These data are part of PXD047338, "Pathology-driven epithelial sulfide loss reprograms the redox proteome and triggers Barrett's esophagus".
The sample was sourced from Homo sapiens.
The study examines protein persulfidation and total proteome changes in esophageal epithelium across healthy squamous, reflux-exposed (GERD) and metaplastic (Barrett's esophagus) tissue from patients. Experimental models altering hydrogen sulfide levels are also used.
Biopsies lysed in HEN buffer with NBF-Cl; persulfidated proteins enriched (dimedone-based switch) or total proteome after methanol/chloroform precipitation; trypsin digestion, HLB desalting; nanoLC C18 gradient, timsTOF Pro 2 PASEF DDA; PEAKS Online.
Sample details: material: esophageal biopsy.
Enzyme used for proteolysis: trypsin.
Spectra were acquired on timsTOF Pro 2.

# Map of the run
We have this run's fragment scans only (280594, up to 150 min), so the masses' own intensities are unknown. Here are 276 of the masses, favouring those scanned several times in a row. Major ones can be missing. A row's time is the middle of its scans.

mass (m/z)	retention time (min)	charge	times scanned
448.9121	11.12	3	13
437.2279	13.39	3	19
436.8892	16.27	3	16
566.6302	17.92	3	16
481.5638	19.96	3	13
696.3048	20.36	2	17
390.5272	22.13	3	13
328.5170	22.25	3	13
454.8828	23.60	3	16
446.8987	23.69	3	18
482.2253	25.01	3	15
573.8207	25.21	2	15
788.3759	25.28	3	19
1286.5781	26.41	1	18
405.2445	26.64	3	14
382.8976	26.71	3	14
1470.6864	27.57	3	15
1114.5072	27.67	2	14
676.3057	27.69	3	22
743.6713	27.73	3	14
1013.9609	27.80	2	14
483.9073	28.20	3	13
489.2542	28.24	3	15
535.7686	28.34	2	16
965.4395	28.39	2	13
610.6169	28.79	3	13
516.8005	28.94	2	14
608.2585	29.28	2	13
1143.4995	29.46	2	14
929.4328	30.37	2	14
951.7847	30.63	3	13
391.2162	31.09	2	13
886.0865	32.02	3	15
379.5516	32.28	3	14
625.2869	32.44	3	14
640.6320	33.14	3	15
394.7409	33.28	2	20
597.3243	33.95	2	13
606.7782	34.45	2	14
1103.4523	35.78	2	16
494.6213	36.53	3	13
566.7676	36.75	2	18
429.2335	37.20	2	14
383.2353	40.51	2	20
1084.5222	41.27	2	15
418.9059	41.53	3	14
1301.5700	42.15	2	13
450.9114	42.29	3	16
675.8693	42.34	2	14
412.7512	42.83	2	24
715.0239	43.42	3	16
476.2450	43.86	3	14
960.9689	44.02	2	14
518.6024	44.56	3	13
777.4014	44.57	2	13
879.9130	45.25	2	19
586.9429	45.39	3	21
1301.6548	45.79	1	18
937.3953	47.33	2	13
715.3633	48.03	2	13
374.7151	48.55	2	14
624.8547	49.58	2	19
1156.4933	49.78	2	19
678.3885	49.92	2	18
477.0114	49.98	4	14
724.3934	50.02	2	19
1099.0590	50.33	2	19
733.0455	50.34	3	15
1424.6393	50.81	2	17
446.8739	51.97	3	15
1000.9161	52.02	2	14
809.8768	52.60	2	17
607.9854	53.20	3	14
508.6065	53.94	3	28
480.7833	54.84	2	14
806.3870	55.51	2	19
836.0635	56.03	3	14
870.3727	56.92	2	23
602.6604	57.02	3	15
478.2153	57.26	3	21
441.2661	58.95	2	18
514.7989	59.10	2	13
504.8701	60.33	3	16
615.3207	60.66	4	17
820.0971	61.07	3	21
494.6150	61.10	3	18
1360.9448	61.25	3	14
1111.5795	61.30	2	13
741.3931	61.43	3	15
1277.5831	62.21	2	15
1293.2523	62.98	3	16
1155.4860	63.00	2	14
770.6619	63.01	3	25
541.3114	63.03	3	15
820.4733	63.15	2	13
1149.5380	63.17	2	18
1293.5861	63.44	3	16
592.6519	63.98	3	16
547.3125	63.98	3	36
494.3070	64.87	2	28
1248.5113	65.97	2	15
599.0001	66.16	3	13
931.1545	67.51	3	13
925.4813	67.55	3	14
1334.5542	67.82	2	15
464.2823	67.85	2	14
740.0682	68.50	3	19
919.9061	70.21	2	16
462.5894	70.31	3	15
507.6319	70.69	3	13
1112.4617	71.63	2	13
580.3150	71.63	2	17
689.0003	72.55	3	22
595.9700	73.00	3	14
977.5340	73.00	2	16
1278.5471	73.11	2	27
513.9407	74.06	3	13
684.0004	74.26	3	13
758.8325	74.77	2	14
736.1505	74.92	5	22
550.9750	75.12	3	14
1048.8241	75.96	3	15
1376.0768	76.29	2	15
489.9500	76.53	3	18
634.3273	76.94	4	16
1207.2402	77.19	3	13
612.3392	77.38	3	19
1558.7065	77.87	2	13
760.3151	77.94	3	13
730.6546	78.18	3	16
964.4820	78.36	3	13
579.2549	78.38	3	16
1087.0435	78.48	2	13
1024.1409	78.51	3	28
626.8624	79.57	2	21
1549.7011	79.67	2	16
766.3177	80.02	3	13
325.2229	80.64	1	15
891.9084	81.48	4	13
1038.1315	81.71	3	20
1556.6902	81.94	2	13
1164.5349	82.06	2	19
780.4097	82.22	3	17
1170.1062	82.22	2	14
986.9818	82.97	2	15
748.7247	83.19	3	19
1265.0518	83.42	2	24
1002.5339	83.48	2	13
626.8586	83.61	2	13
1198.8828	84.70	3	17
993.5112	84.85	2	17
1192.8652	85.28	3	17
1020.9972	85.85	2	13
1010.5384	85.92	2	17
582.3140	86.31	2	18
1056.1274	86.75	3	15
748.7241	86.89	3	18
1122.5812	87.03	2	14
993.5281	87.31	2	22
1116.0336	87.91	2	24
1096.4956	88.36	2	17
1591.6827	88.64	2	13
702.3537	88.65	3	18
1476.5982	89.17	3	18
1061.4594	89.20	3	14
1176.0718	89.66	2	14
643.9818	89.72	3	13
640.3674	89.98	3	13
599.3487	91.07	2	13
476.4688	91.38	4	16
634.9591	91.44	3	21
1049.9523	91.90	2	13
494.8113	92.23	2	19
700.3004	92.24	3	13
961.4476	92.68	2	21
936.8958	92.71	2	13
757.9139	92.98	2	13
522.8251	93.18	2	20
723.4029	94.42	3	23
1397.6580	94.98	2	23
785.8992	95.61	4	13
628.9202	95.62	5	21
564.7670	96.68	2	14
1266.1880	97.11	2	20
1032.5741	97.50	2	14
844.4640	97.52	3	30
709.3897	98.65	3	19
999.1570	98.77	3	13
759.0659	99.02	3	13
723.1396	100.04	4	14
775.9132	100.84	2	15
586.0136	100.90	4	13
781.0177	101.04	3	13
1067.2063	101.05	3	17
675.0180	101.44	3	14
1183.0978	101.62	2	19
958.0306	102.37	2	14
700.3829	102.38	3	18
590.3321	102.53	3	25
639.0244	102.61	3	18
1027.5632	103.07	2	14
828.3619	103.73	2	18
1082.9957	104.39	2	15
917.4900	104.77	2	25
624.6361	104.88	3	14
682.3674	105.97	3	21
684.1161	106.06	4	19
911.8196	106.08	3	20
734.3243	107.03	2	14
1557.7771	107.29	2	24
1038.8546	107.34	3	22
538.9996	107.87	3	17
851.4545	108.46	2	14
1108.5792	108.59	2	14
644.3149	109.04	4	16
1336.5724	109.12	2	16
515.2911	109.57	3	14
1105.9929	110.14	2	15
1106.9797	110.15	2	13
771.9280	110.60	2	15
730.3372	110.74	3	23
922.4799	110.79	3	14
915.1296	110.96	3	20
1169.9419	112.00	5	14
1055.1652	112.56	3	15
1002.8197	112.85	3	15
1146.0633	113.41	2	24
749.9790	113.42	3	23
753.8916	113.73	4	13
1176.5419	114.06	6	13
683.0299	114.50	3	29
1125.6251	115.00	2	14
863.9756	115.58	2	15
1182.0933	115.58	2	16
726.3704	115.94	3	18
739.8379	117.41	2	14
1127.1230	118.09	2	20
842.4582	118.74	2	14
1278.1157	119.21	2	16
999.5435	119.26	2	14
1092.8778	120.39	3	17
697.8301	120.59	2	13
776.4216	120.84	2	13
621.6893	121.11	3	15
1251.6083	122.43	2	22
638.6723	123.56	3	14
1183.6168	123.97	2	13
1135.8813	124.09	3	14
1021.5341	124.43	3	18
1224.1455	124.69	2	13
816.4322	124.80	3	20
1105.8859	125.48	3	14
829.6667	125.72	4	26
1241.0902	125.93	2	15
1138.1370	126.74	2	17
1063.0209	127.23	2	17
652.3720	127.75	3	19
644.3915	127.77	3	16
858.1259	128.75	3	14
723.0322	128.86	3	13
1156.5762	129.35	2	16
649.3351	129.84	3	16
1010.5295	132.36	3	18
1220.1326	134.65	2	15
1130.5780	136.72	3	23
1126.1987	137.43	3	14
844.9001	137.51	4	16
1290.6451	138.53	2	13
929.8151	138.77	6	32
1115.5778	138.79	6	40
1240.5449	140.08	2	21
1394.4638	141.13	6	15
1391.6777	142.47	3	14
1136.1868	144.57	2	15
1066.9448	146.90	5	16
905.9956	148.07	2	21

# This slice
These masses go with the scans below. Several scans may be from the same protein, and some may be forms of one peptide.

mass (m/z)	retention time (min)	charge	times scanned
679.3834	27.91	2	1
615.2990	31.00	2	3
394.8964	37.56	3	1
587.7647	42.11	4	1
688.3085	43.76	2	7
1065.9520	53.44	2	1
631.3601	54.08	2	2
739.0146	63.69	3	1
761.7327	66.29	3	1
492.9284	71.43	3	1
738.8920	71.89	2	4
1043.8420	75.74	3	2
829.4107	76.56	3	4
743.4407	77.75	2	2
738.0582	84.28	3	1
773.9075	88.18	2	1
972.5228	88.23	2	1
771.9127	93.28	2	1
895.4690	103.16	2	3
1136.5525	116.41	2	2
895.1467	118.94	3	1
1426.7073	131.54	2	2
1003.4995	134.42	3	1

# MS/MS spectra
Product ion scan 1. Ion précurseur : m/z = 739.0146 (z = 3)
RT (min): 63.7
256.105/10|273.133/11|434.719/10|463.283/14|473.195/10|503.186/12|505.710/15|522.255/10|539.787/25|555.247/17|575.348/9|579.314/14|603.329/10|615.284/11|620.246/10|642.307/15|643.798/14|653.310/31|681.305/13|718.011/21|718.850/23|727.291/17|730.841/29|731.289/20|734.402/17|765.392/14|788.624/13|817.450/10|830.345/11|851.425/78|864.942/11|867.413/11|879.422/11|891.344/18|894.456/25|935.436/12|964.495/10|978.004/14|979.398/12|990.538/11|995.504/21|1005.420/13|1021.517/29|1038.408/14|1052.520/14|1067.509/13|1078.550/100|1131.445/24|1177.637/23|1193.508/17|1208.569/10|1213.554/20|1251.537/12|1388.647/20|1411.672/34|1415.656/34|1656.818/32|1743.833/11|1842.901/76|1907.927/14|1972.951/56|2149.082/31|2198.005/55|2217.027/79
Fragment annotation: y4 = 463.283, y7 = 851.425, y8 = 964.495, y9 = 1021.517, y10 = 1078.550, y10²⁺ = 539.787, y11 = 1177.637, y15 = 1656.818, y17 = 1842.901, b8 = 891.344, b9 = 1038.408, b12 = 1251.537, b7-NH3 = 727.291
Candidate peptides:
  NEEDAGKM[Oxidation]FVGGLSWDTSKK: fairly confident, 90%

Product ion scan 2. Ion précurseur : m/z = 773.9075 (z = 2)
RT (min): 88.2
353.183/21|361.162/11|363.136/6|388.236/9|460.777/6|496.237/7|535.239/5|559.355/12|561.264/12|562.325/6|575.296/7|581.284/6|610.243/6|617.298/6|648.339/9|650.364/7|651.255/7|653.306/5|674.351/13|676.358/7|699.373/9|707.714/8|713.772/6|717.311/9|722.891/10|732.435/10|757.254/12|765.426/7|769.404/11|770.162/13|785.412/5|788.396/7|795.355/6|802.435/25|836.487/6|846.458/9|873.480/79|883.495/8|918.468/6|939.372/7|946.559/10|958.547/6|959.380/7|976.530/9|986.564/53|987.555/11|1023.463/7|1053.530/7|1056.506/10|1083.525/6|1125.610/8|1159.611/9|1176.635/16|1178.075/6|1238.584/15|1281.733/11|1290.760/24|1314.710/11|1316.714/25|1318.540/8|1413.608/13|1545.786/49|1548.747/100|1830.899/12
Fragment annotation: y5 = 559.355, y7 = 802.435, y8 = 873.480, y9 = 986.564, y10 = 1176.635, b4 = 561.264, b5 = 674.351, y7-NH3 = 785.412, y10-NH3 = 1159.611, b3-H2O = 353.183
Candidate peptides:
  EQLW[Trp->Kynurenin]LANEGLITR: tentative, 40%

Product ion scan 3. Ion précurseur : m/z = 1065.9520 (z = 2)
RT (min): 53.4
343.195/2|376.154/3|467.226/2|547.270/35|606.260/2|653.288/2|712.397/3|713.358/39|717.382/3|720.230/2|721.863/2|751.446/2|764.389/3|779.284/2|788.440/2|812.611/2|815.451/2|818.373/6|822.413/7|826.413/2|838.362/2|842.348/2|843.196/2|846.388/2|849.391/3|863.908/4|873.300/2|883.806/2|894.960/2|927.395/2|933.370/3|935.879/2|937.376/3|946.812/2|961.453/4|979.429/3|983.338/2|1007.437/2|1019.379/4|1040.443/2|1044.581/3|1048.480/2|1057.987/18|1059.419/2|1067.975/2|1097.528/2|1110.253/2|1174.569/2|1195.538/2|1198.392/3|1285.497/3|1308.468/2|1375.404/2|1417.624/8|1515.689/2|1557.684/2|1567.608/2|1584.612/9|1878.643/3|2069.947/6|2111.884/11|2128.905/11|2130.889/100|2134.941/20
Fragment annotation: y5 = 547.270, y7 = 717.382, y9 = 961.453, y10 = 1048.480, y11 = 1195.538, b3 = 376.154, b11 = 1285.497, b14 = 1584.612, b14-NH3 = 1567.608
Candidate peptides:
  M[Oxidation]DIETNDTFSDEAVPESSK: fairly confident, 90%

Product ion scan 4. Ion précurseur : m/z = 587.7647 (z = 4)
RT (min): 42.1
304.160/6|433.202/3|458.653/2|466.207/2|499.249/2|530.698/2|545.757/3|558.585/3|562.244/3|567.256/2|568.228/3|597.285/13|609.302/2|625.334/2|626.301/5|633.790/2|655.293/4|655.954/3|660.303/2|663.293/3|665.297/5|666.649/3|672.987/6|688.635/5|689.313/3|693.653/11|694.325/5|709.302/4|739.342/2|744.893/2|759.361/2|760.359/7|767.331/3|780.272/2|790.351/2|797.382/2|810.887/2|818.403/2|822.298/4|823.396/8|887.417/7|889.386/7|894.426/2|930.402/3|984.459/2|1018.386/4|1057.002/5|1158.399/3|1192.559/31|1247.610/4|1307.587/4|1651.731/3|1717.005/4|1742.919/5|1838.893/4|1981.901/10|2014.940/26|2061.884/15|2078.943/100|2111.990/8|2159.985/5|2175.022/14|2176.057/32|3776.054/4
Fragment annotation: y2 = 304.160, y3 = 433.202, y4 = 562.244, y5 = 663.293, y7 = 889.386, y9 = 1192.559, y10 = 1307.587, y16 = 1981.901, y17 = 2078.943, y17³⁺ = 693.653, y17-CH4SO = 2014.940, y18-CH4SO = 2111.990
Candidate peptides:
  DGPPLRGSNM[Oxidation]DFREPTEEER: confident, 99%

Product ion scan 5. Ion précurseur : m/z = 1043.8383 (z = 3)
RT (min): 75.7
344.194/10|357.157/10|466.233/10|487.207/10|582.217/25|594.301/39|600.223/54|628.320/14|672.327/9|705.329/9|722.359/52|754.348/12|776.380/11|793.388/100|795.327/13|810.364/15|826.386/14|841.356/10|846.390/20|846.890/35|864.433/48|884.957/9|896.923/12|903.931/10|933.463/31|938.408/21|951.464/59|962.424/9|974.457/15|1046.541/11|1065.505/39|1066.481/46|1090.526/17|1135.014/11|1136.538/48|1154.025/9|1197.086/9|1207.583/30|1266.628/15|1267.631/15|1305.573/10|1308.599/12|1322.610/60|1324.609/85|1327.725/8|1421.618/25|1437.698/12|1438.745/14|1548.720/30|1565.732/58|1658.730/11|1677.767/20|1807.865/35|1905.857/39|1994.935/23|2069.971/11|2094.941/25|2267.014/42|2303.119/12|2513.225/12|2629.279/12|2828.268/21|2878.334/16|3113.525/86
Fragment annotation: y3 = 466.233, y4 = 594.301, y5 = 722.359, y6 = 793.388, y7 = 864.433, y8 = 951.464, y9 = 1065.505, y10 = 1136.538, y11 = 1207.583, y12 = 1322.610, y15 = 1565.732, y17²⁺ = 903.931, y21 = 2303.119, y23 = 2513.225, b15²⁺ = 826.386, b17 = 1807.865, y5-NH3 = 705.329, y6-NH3 = 776.380, y8-H2O = 933.463, y12-NH3 = 1305.573, y15-NH3 = 1548.720, b6-NH3 = 600.223, b8-NH3 = 810.364, b9-NH3 = 938.408, b16-NH3²⁺ = 846.390, b18-NH3 = 1905.857, b16-NH3²⁺ M+1 = 846.890
Candidate peptides:
  QSGQTDPLQKEE[Dehydrated]LQSGVDAANSAAQQYQR: tentative, 40%
  QSGQTDPLQKE[Dehydrated]ELQSGVDAANSAAQQYQR: tentative, 40%
The site of the modification is ambiguous.

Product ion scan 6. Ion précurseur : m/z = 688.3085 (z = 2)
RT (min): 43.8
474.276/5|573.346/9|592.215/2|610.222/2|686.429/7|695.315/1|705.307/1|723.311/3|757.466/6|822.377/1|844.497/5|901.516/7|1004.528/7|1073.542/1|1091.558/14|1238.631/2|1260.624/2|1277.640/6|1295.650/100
Fragment annotation: no ion series assigned
Candidate peptides: no confident match

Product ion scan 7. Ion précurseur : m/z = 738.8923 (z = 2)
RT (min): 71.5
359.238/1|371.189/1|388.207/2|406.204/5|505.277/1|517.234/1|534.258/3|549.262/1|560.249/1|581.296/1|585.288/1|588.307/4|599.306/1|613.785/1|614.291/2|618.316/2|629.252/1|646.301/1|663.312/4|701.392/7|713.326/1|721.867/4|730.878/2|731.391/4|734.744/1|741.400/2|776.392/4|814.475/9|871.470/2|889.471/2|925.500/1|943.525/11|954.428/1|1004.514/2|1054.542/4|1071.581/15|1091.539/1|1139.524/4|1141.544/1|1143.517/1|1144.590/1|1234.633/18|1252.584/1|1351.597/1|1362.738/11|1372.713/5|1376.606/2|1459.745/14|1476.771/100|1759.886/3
Fragment annotation: y3 = 359.238, y5 = 588.307, y6 = 701.392, y7 = 814.475, y8 = 943.525, y9 = 1071.581, y10 = 1234.633, y11 = 1362.738, b3 = 406.204, b4 = 534.258, b5 = 663.312, b6 = 776.392, b7 = 889.471, y8-H2O = 925.500, y9-NH3 = 1054.542, b4-NH3 = 517.234, b7-H2O = 871.470, precursor = 1476.771, internal-QEL = 371.189, internal-KYQE = 549.262
Candidate peptides:
  NKYQELINDIAR: confident, 99%

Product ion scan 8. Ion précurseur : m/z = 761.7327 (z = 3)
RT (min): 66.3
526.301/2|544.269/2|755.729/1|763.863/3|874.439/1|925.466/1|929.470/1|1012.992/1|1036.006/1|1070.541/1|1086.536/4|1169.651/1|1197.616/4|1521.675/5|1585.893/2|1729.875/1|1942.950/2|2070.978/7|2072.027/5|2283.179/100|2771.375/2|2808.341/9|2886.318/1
Fragment annotation: y8 = 874.439, y10 = 1086.536, y17 = 1942.950, y18²⁺ = 1036.006, precursor-H2O³⁺ = 755.729, precursor = 2283.179
Candidate peptides:
  VLKDSLHEKFPDAGEDELLK: tentative, 60%

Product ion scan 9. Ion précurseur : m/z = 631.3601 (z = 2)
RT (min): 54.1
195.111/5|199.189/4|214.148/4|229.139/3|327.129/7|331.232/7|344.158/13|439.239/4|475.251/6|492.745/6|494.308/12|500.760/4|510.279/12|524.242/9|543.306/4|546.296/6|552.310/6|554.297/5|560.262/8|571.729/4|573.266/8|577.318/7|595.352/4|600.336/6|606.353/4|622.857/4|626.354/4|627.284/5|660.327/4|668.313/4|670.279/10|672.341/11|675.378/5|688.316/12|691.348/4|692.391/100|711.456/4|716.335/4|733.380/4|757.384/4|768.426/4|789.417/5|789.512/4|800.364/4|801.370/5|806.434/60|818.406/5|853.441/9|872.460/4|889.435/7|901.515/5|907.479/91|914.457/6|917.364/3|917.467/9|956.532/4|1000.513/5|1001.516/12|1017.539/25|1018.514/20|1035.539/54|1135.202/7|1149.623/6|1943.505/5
Fragment annotation: y3 = 331.232, y6 = 692.391, y7 = 806.434, y8 = 907.479, y9 = 1035.539, b7 = 768.426, y7-NH3 = 789.417, y9-H2O = 1017.539, y9-NH3 = 1018.514, b5-H2O = 552.310, b8-NH3 = 914.457, internal-PTYL = 475.251
Candidate peptides:
  LLQTNPTYLAK: confident, 99%

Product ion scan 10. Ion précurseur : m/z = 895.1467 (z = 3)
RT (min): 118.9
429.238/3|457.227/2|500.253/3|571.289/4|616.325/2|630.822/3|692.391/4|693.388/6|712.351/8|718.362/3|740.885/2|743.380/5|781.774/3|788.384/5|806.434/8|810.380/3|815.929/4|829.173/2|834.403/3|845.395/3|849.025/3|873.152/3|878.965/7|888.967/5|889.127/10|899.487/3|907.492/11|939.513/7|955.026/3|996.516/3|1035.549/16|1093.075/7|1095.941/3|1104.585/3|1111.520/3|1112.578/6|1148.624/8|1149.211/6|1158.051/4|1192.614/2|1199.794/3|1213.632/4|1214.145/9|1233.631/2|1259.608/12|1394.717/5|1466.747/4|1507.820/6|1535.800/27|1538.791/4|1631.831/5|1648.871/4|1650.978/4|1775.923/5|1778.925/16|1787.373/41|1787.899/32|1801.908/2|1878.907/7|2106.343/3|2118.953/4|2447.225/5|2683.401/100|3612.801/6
Compared with scan 9, this peptide measures about 1421.71 Da heavier. The peaks in common include scan 9's y6, y7, y8 and y9.
Fragment annotation: y6 = 692.391, y7 = 806.434, y8 = 907.492, y9 = 1035.549, y10 = 1148.624, y20²⁺ = 1213.632, b8²⁺ = 500.253, b9 = 1112.578, b12 = 1535.800, b13 = 1648.871, b14²⁺ = 888.967, b16²⁺ = 996.516, b20²⁺ = 1233.631, b7-NH3 = 845.395, b13-NH3 = 1631.831, b13-H2O²⁺ = 815.929, precursor-H2O³⁺ = 889.127, precursor = 2683.401
Candidate peptides:
  EKLEAYQHLFYLLQTNPTYLAK: fairly confident, 90%

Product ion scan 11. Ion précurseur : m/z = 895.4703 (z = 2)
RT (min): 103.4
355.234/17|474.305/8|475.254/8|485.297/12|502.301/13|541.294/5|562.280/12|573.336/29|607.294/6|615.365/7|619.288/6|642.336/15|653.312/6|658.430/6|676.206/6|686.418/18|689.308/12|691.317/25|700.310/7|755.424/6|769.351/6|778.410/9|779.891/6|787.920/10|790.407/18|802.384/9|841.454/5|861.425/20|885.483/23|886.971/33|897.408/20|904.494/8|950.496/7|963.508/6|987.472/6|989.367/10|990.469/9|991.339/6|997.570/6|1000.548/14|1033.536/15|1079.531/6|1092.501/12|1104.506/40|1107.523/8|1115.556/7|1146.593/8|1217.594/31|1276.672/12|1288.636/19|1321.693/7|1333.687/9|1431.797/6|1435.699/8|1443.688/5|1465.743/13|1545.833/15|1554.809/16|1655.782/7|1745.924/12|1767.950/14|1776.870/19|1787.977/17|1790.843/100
Fragment annotation: y5 = 475.254, y6 = 562.280, y7 = 691.317, y9 = 861.425, y10 = 990.469, y11 = 1104.506, y12 = 1217.594, y13 = 1288.636, y14 = 1435.699, b4 = 355.234, b5 = 502.301, b6 = 573.336, b7 = 686.418, b10 = 1000.548, a5 = 474.305, a7 = 658.430
Candidate peptides:
  ALGIFAINEAVESGDVGK: confident, 99%

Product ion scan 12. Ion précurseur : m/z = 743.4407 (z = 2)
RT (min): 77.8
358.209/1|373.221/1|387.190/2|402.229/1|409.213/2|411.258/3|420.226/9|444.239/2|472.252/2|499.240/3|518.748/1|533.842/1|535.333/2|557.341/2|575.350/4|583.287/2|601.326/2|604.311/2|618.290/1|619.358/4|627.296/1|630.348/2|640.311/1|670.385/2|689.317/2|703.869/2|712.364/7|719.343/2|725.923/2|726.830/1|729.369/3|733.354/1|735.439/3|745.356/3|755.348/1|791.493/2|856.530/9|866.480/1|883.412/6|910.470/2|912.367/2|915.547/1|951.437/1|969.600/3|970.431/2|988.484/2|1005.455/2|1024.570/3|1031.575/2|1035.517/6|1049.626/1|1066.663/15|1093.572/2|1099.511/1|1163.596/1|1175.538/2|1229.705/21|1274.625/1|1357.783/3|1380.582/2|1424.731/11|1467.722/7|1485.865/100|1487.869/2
Fragment annotation: y3 = 373.221, y5 = 557.341, y8 = 856.530, y9 = 969.600, y10 = 1066.663, y10²⁺ = 533.842, y11 = 1229.705, y12 = 1357.783, b3 = 420.226, y10-NH3 = 1049.626, y12-H2O²⁺ = 670.385, internal-PISL = 411.258
Candidate peptides:
  KQYPISLVLAPTR: confident, 99%

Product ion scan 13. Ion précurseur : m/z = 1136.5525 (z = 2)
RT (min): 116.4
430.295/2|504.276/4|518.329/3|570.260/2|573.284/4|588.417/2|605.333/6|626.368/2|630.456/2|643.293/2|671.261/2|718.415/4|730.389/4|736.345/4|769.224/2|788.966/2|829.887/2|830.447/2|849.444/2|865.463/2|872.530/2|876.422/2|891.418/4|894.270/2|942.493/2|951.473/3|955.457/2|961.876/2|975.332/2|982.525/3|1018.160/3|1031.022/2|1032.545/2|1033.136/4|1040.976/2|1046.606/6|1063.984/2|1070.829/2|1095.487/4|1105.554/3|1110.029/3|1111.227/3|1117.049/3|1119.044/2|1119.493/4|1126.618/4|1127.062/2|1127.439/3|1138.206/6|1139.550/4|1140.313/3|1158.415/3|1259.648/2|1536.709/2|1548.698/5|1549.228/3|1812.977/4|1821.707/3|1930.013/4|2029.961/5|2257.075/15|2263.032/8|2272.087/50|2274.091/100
Fragment annotation: y4 = 504.276, y5 = 605.333, y6 = 718.415, b6 = 573.284, b7 = 736.345, b10 = 1127.439, b15-H2O = 1536.709, precursor = 2272.087
Candidate peptides:
  SGDTVLYDM[Oxidation]EVGSALLTLESR: fairly confident, 90%

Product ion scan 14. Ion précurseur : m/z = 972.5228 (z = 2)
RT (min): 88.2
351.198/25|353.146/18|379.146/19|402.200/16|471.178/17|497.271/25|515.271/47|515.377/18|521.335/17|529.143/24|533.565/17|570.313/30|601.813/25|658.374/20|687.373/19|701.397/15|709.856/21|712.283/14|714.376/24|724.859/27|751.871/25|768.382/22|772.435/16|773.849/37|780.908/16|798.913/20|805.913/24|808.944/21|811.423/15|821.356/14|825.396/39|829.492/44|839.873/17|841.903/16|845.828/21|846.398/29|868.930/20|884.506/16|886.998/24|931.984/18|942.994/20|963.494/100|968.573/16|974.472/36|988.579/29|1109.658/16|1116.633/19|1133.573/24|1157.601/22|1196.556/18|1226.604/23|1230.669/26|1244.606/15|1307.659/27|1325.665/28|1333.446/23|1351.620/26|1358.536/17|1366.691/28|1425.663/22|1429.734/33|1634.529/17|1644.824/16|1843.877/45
Fragment annotation: y10 = 1116.633, y11 = 1230.669, b4 = 402.200, b7 = 714.376, b5-H2O = 497.271
Candidate peptides:
  ATQTLQANESASDILILR: tentative, 60%

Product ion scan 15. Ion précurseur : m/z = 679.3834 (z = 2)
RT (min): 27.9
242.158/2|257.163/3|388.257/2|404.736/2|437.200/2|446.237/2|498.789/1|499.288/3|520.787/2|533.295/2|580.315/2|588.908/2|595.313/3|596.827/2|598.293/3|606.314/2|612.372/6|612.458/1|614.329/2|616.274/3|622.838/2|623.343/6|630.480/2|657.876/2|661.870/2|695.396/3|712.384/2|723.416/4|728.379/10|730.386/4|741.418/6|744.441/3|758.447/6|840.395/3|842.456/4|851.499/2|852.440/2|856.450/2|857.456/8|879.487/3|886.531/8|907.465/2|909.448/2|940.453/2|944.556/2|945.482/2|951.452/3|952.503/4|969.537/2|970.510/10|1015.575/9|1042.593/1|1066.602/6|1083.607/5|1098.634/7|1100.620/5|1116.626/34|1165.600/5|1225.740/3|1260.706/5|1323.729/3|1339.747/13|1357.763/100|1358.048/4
Fragment annotation: y3 = 388.257, y6 = 758.447, y7 = 886.531, y8 = 1015.575, y9 = 1116.626, y10²⁺ = 622.838, b8 = 970.510, b9 = 1083.607, y5-H2O = 612.372, y6-NH3 = 741.418, y8-H2O²⁺ = 499.288, y9-H2O = 1098.634, y10-NH3²⁺ = 614.329, b7-NH3 = 840.395, b8-H2O = 952.503, b9-H2O²⁺ = 533.295, precursor = 1357.763
Candidate peptides:
  LQTEKQELLQK: confident, 99%

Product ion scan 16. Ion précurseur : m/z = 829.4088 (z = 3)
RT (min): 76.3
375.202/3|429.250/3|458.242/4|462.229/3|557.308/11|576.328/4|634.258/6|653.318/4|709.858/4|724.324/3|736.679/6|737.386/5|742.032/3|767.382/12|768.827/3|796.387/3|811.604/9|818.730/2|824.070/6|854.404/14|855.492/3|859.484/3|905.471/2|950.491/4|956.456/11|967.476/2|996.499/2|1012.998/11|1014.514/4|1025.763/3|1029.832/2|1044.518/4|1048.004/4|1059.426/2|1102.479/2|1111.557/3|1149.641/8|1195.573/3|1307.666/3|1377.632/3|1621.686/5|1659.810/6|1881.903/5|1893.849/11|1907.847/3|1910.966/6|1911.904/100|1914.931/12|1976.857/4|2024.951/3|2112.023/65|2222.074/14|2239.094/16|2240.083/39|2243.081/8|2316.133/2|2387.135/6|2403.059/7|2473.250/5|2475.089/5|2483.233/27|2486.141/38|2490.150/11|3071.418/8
Fragment annotation: y3 = 375.202, y4 = 462.229, y16 = 1893.849, b17 = 2024.951, b17²⁺ = 1012.998, b18 = 2112.023, b19 = 2243.081, y18-H2O²⁺ = 1044.518, b18-NH3²⁺ = 1048.004
Candidate peptides:
  KDHVLDLMLEAM[Oxidation]NNLRDSMPK: tentative, 45%
  KDHVLDLM[Oxidation]LEAMNNLRDSMPK: doubtful, 10%
The site of the modification is ambiguous.

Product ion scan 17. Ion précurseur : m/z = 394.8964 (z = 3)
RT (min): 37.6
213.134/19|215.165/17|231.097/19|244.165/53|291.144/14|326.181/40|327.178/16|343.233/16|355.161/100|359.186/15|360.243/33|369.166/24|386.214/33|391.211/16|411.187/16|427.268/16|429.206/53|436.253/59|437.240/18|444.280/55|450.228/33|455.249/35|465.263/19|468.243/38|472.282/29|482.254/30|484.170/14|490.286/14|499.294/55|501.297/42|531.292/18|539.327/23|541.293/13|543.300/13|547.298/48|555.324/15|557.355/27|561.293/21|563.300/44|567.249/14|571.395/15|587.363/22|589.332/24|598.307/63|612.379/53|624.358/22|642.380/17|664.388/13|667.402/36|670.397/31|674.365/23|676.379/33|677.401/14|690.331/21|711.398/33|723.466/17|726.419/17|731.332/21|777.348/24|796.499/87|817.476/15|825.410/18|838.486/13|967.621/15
Fragment annotation: y2 = 244.165, y3 = 359.186, y5 = 541.293, y7 = 711.398, b3 = 343.233, b4 = 472.282, b6 = 642.380, b4-NH3 = 455.249, a4 = 444.280
Candidate peptides:
  KLTELGT[Dehydrated]VDPK: doubtful, 35%
  KLTELGTVD[Dehydrated]PK: doubtful, 5%
The site of the modification is ambiguous.

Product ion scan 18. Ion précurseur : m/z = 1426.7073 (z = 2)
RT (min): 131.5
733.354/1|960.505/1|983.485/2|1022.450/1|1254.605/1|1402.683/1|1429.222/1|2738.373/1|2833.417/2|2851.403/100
Fragment annotation: b9 = 983.485, y8-H2O = 960.505, precursor = 2851.403
Candidate peptides:
  NPNAM[Oxidation]LVNLEEPLASTYQDILYQAK selected as M+1: tentative, 45%

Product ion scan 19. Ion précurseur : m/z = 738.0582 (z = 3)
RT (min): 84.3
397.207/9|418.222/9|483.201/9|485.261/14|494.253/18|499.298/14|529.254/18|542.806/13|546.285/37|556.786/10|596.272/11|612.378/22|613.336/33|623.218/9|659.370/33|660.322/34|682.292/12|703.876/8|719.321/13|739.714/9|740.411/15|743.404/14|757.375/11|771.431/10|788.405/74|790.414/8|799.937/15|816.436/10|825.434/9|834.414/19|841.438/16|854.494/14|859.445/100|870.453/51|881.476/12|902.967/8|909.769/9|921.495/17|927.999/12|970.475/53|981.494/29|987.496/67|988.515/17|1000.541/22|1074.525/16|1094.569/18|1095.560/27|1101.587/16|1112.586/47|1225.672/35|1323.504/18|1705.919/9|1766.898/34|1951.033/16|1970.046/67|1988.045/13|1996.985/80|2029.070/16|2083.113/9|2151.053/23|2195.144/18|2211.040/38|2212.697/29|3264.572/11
Fragment annotation: no ion series assigned
Candidate peptides: not identified

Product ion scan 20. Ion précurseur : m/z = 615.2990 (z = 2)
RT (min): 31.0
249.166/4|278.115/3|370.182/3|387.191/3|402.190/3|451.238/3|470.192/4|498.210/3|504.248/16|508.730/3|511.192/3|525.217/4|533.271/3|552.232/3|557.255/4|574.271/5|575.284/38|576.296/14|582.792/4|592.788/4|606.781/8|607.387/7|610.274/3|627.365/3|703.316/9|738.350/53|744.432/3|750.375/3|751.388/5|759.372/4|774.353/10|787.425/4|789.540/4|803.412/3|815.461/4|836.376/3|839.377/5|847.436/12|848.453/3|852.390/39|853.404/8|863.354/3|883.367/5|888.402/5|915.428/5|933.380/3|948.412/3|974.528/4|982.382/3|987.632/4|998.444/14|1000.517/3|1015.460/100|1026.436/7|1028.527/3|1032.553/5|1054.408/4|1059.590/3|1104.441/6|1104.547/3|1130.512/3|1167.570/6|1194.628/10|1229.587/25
Fragment annotation: y4 = 504.248, y5 = 575.284, y6 = 738.350, y7 = 852.390, y8 = 1015.460, y8-NH3 = 998.444, precursor-NH3²⁺ = 606.781, precursor = 1229.587
Candidate peptides:
  TLYNYASNQR: confident, 99%

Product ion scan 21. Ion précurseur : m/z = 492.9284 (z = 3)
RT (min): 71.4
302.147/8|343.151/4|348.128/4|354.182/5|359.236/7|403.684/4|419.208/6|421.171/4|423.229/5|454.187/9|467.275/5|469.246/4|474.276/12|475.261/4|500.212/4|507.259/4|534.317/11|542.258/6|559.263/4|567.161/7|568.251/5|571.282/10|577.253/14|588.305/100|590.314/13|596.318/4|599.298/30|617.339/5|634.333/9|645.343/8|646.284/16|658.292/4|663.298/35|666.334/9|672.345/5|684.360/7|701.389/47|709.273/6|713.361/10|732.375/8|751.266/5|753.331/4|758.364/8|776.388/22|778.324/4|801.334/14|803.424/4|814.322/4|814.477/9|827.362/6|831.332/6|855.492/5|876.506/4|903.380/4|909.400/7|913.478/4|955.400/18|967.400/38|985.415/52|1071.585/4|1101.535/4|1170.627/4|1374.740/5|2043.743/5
Same neutral mass as scan 7, at another charge and at about the same time. The peaks in common include that scan's b5, b6, y3, y5, y6, y7 and y9.
Fragment annotation: y3 = 359.236, y4 = 474.276, y5 = 588.305, y6 = 701.389, y7 = 814.477, y9 = 1071.585, b5 = 663.298, b6 = 776.388, y5-NH3 = 571.282, y6-NH3 = 684.360, b5-NH3 = 646.284, b6-H2O = 758.364, b9-NH3 = 1101.535, internal-YQE = 421.171
Candidate peptides:
  NKYQELINDIAR: confident, 99%

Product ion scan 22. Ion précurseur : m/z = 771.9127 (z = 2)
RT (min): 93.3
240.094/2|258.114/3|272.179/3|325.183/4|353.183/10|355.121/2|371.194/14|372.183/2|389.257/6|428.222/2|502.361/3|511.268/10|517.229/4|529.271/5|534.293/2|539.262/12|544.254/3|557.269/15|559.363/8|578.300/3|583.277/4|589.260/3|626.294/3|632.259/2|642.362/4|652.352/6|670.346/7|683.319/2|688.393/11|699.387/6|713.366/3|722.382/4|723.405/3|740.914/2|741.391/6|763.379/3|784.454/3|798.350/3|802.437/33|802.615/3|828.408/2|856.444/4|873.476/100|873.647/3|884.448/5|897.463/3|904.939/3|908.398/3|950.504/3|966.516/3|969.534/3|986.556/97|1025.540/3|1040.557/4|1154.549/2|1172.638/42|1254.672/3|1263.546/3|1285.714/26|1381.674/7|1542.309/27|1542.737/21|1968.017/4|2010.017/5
Fragment annotation: y3 = 389.257, y5 = 559.363, y6 = 688.393, y7 = 802.437, y8 = 873.476, y9 = 986.556, y10 = 1172.638, y11 = 1285.714, b3 = 371.194, b4 = 557.269, b5 = 670.346, b6 = 741.391, y8-NH3 = 856.444, y9-NH3 = 969.534, y10-NH3²⁺ = 578.300, b2-H2O = 240.094, b3-H2O = 353.183, b4-H2O = 539.262, b5-H2O = 652.352, a4 = 529.271, a5 = 642.362
Candidate peptides:
  EQLWLANEGLITR: confident, 99%

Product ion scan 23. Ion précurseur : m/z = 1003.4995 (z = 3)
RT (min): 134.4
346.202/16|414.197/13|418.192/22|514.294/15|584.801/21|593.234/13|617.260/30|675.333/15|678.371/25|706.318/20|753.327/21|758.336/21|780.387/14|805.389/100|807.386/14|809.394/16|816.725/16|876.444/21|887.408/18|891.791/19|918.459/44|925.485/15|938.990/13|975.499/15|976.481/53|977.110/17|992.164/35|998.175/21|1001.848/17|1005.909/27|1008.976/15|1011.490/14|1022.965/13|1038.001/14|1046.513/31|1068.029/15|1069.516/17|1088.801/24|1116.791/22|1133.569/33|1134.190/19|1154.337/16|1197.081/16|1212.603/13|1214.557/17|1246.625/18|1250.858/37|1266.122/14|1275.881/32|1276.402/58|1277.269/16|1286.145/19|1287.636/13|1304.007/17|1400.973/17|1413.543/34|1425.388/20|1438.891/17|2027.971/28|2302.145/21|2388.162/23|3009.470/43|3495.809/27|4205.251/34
Fragment annotation: y8 = 918.459, y9 = 975.499, y10 = 1046.513, y11 = 1133.569, y12 = 1246.625, y17²⁺ = 925.485, b5 = 593.234, b6 = 706.318, b7 = 805.389, b8 = 876.444
Candidate peptides:
  YM[Oxidation]NPAIVAPDAFDIIDLSAGGQLTTDQR: fairly confident, 90%

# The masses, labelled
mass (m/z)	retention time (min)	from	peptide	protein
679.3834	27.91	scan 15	LQTEKQELLQK	USO1
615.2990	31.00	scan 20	TLYNYASNQR	IQGAP1 (or a close relative)
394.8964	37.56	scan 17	KLTELGT[Dehydrated]VDPK (only a guess)	IQGAP1, if the peptide is right
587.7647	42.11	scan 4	DGPPLRGSNM[Oxidation]DFREPTEEER	EIF4H
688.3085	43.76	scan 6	unlabelled	-
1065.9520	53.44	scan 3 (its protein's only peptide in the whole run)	M[Oxidation]DIETNDTFSDEAVPESSK	NBN (rests on one peptide)
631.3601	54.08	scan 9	LLQTNPTYLAK	IQGAP1
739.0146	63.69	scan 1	NEEDAGKM[Oxidation]FVGGLSWDTSKK	HNRNPAB
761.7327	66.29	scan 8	VLKDSLHEKFPDAGEDELLK (uncertain)	IQGAP1, if the peptide is right
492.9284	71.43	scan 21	NKYQELINDIAR	IQGAP1
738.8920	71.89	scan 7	NKYQELINDIAR	IQGAP1
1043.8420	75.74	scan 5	QSGQTDPLQKEE[Dehydrated]LQSGVDAANSAAQQYQR (only a guess)	IQGAP1, if the peptide is right
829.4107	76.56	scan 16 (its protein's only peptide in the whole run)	KDHVLDLMLEAM[Oxidation]NNLRDSMPK (only a guess)	GALNT6, if the peptide is right (rests on one peptide)
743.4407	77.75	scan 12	KQYPISLVLAPTR	DDX3X (or a close relative)
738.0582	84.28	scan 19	unlabelled	-
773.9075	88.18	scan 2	EQLW[Trp->Kynurenin]LANEGLITR (only a guess)	IQGAP1, if the peptide is right
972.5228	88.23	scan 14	ATQTLQANESASDILILR (uncertain)	MIDEAS, if the peptide is right
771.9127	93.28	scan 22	EQLWLANEGLITR	IQGAP1
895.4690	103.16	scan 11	ALGIFAINEAVESGDVGK	IQGAP1
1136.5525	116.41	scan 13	SGDTVLYDM[Oxidation]EVGSALLTLESR	STRN4
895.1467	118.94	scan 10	EKLEAYQHLFYLLQTNPTYLAK	IQGAP1
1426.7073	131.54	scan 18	NPNAM[Oxidation]LVNLEEPLASTYQDILYQAK selected as M+1 (only a guess)	IQGAP1, if the peptide is right
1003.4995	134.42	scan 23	YM[Oxidation]NPAIVAPDAFDIIDLSAGGQLTTDQR	IQGAP1

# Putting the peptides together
- Scans 7, 9, 10, 11, 20, 21, 22 and 23: 7 peptides of Ras GTPase-activating-like protein IQGAP1 (IQGAP1, P46940). These scans cover residues 624-641, 739-751, 967-988, 1008-1017, 1195-1222 and 1476-1487 of its 1657 residues. 1 of the peptides could also come from a close relative. Scans 2, 5, 8, 17 and 18 may belong here too.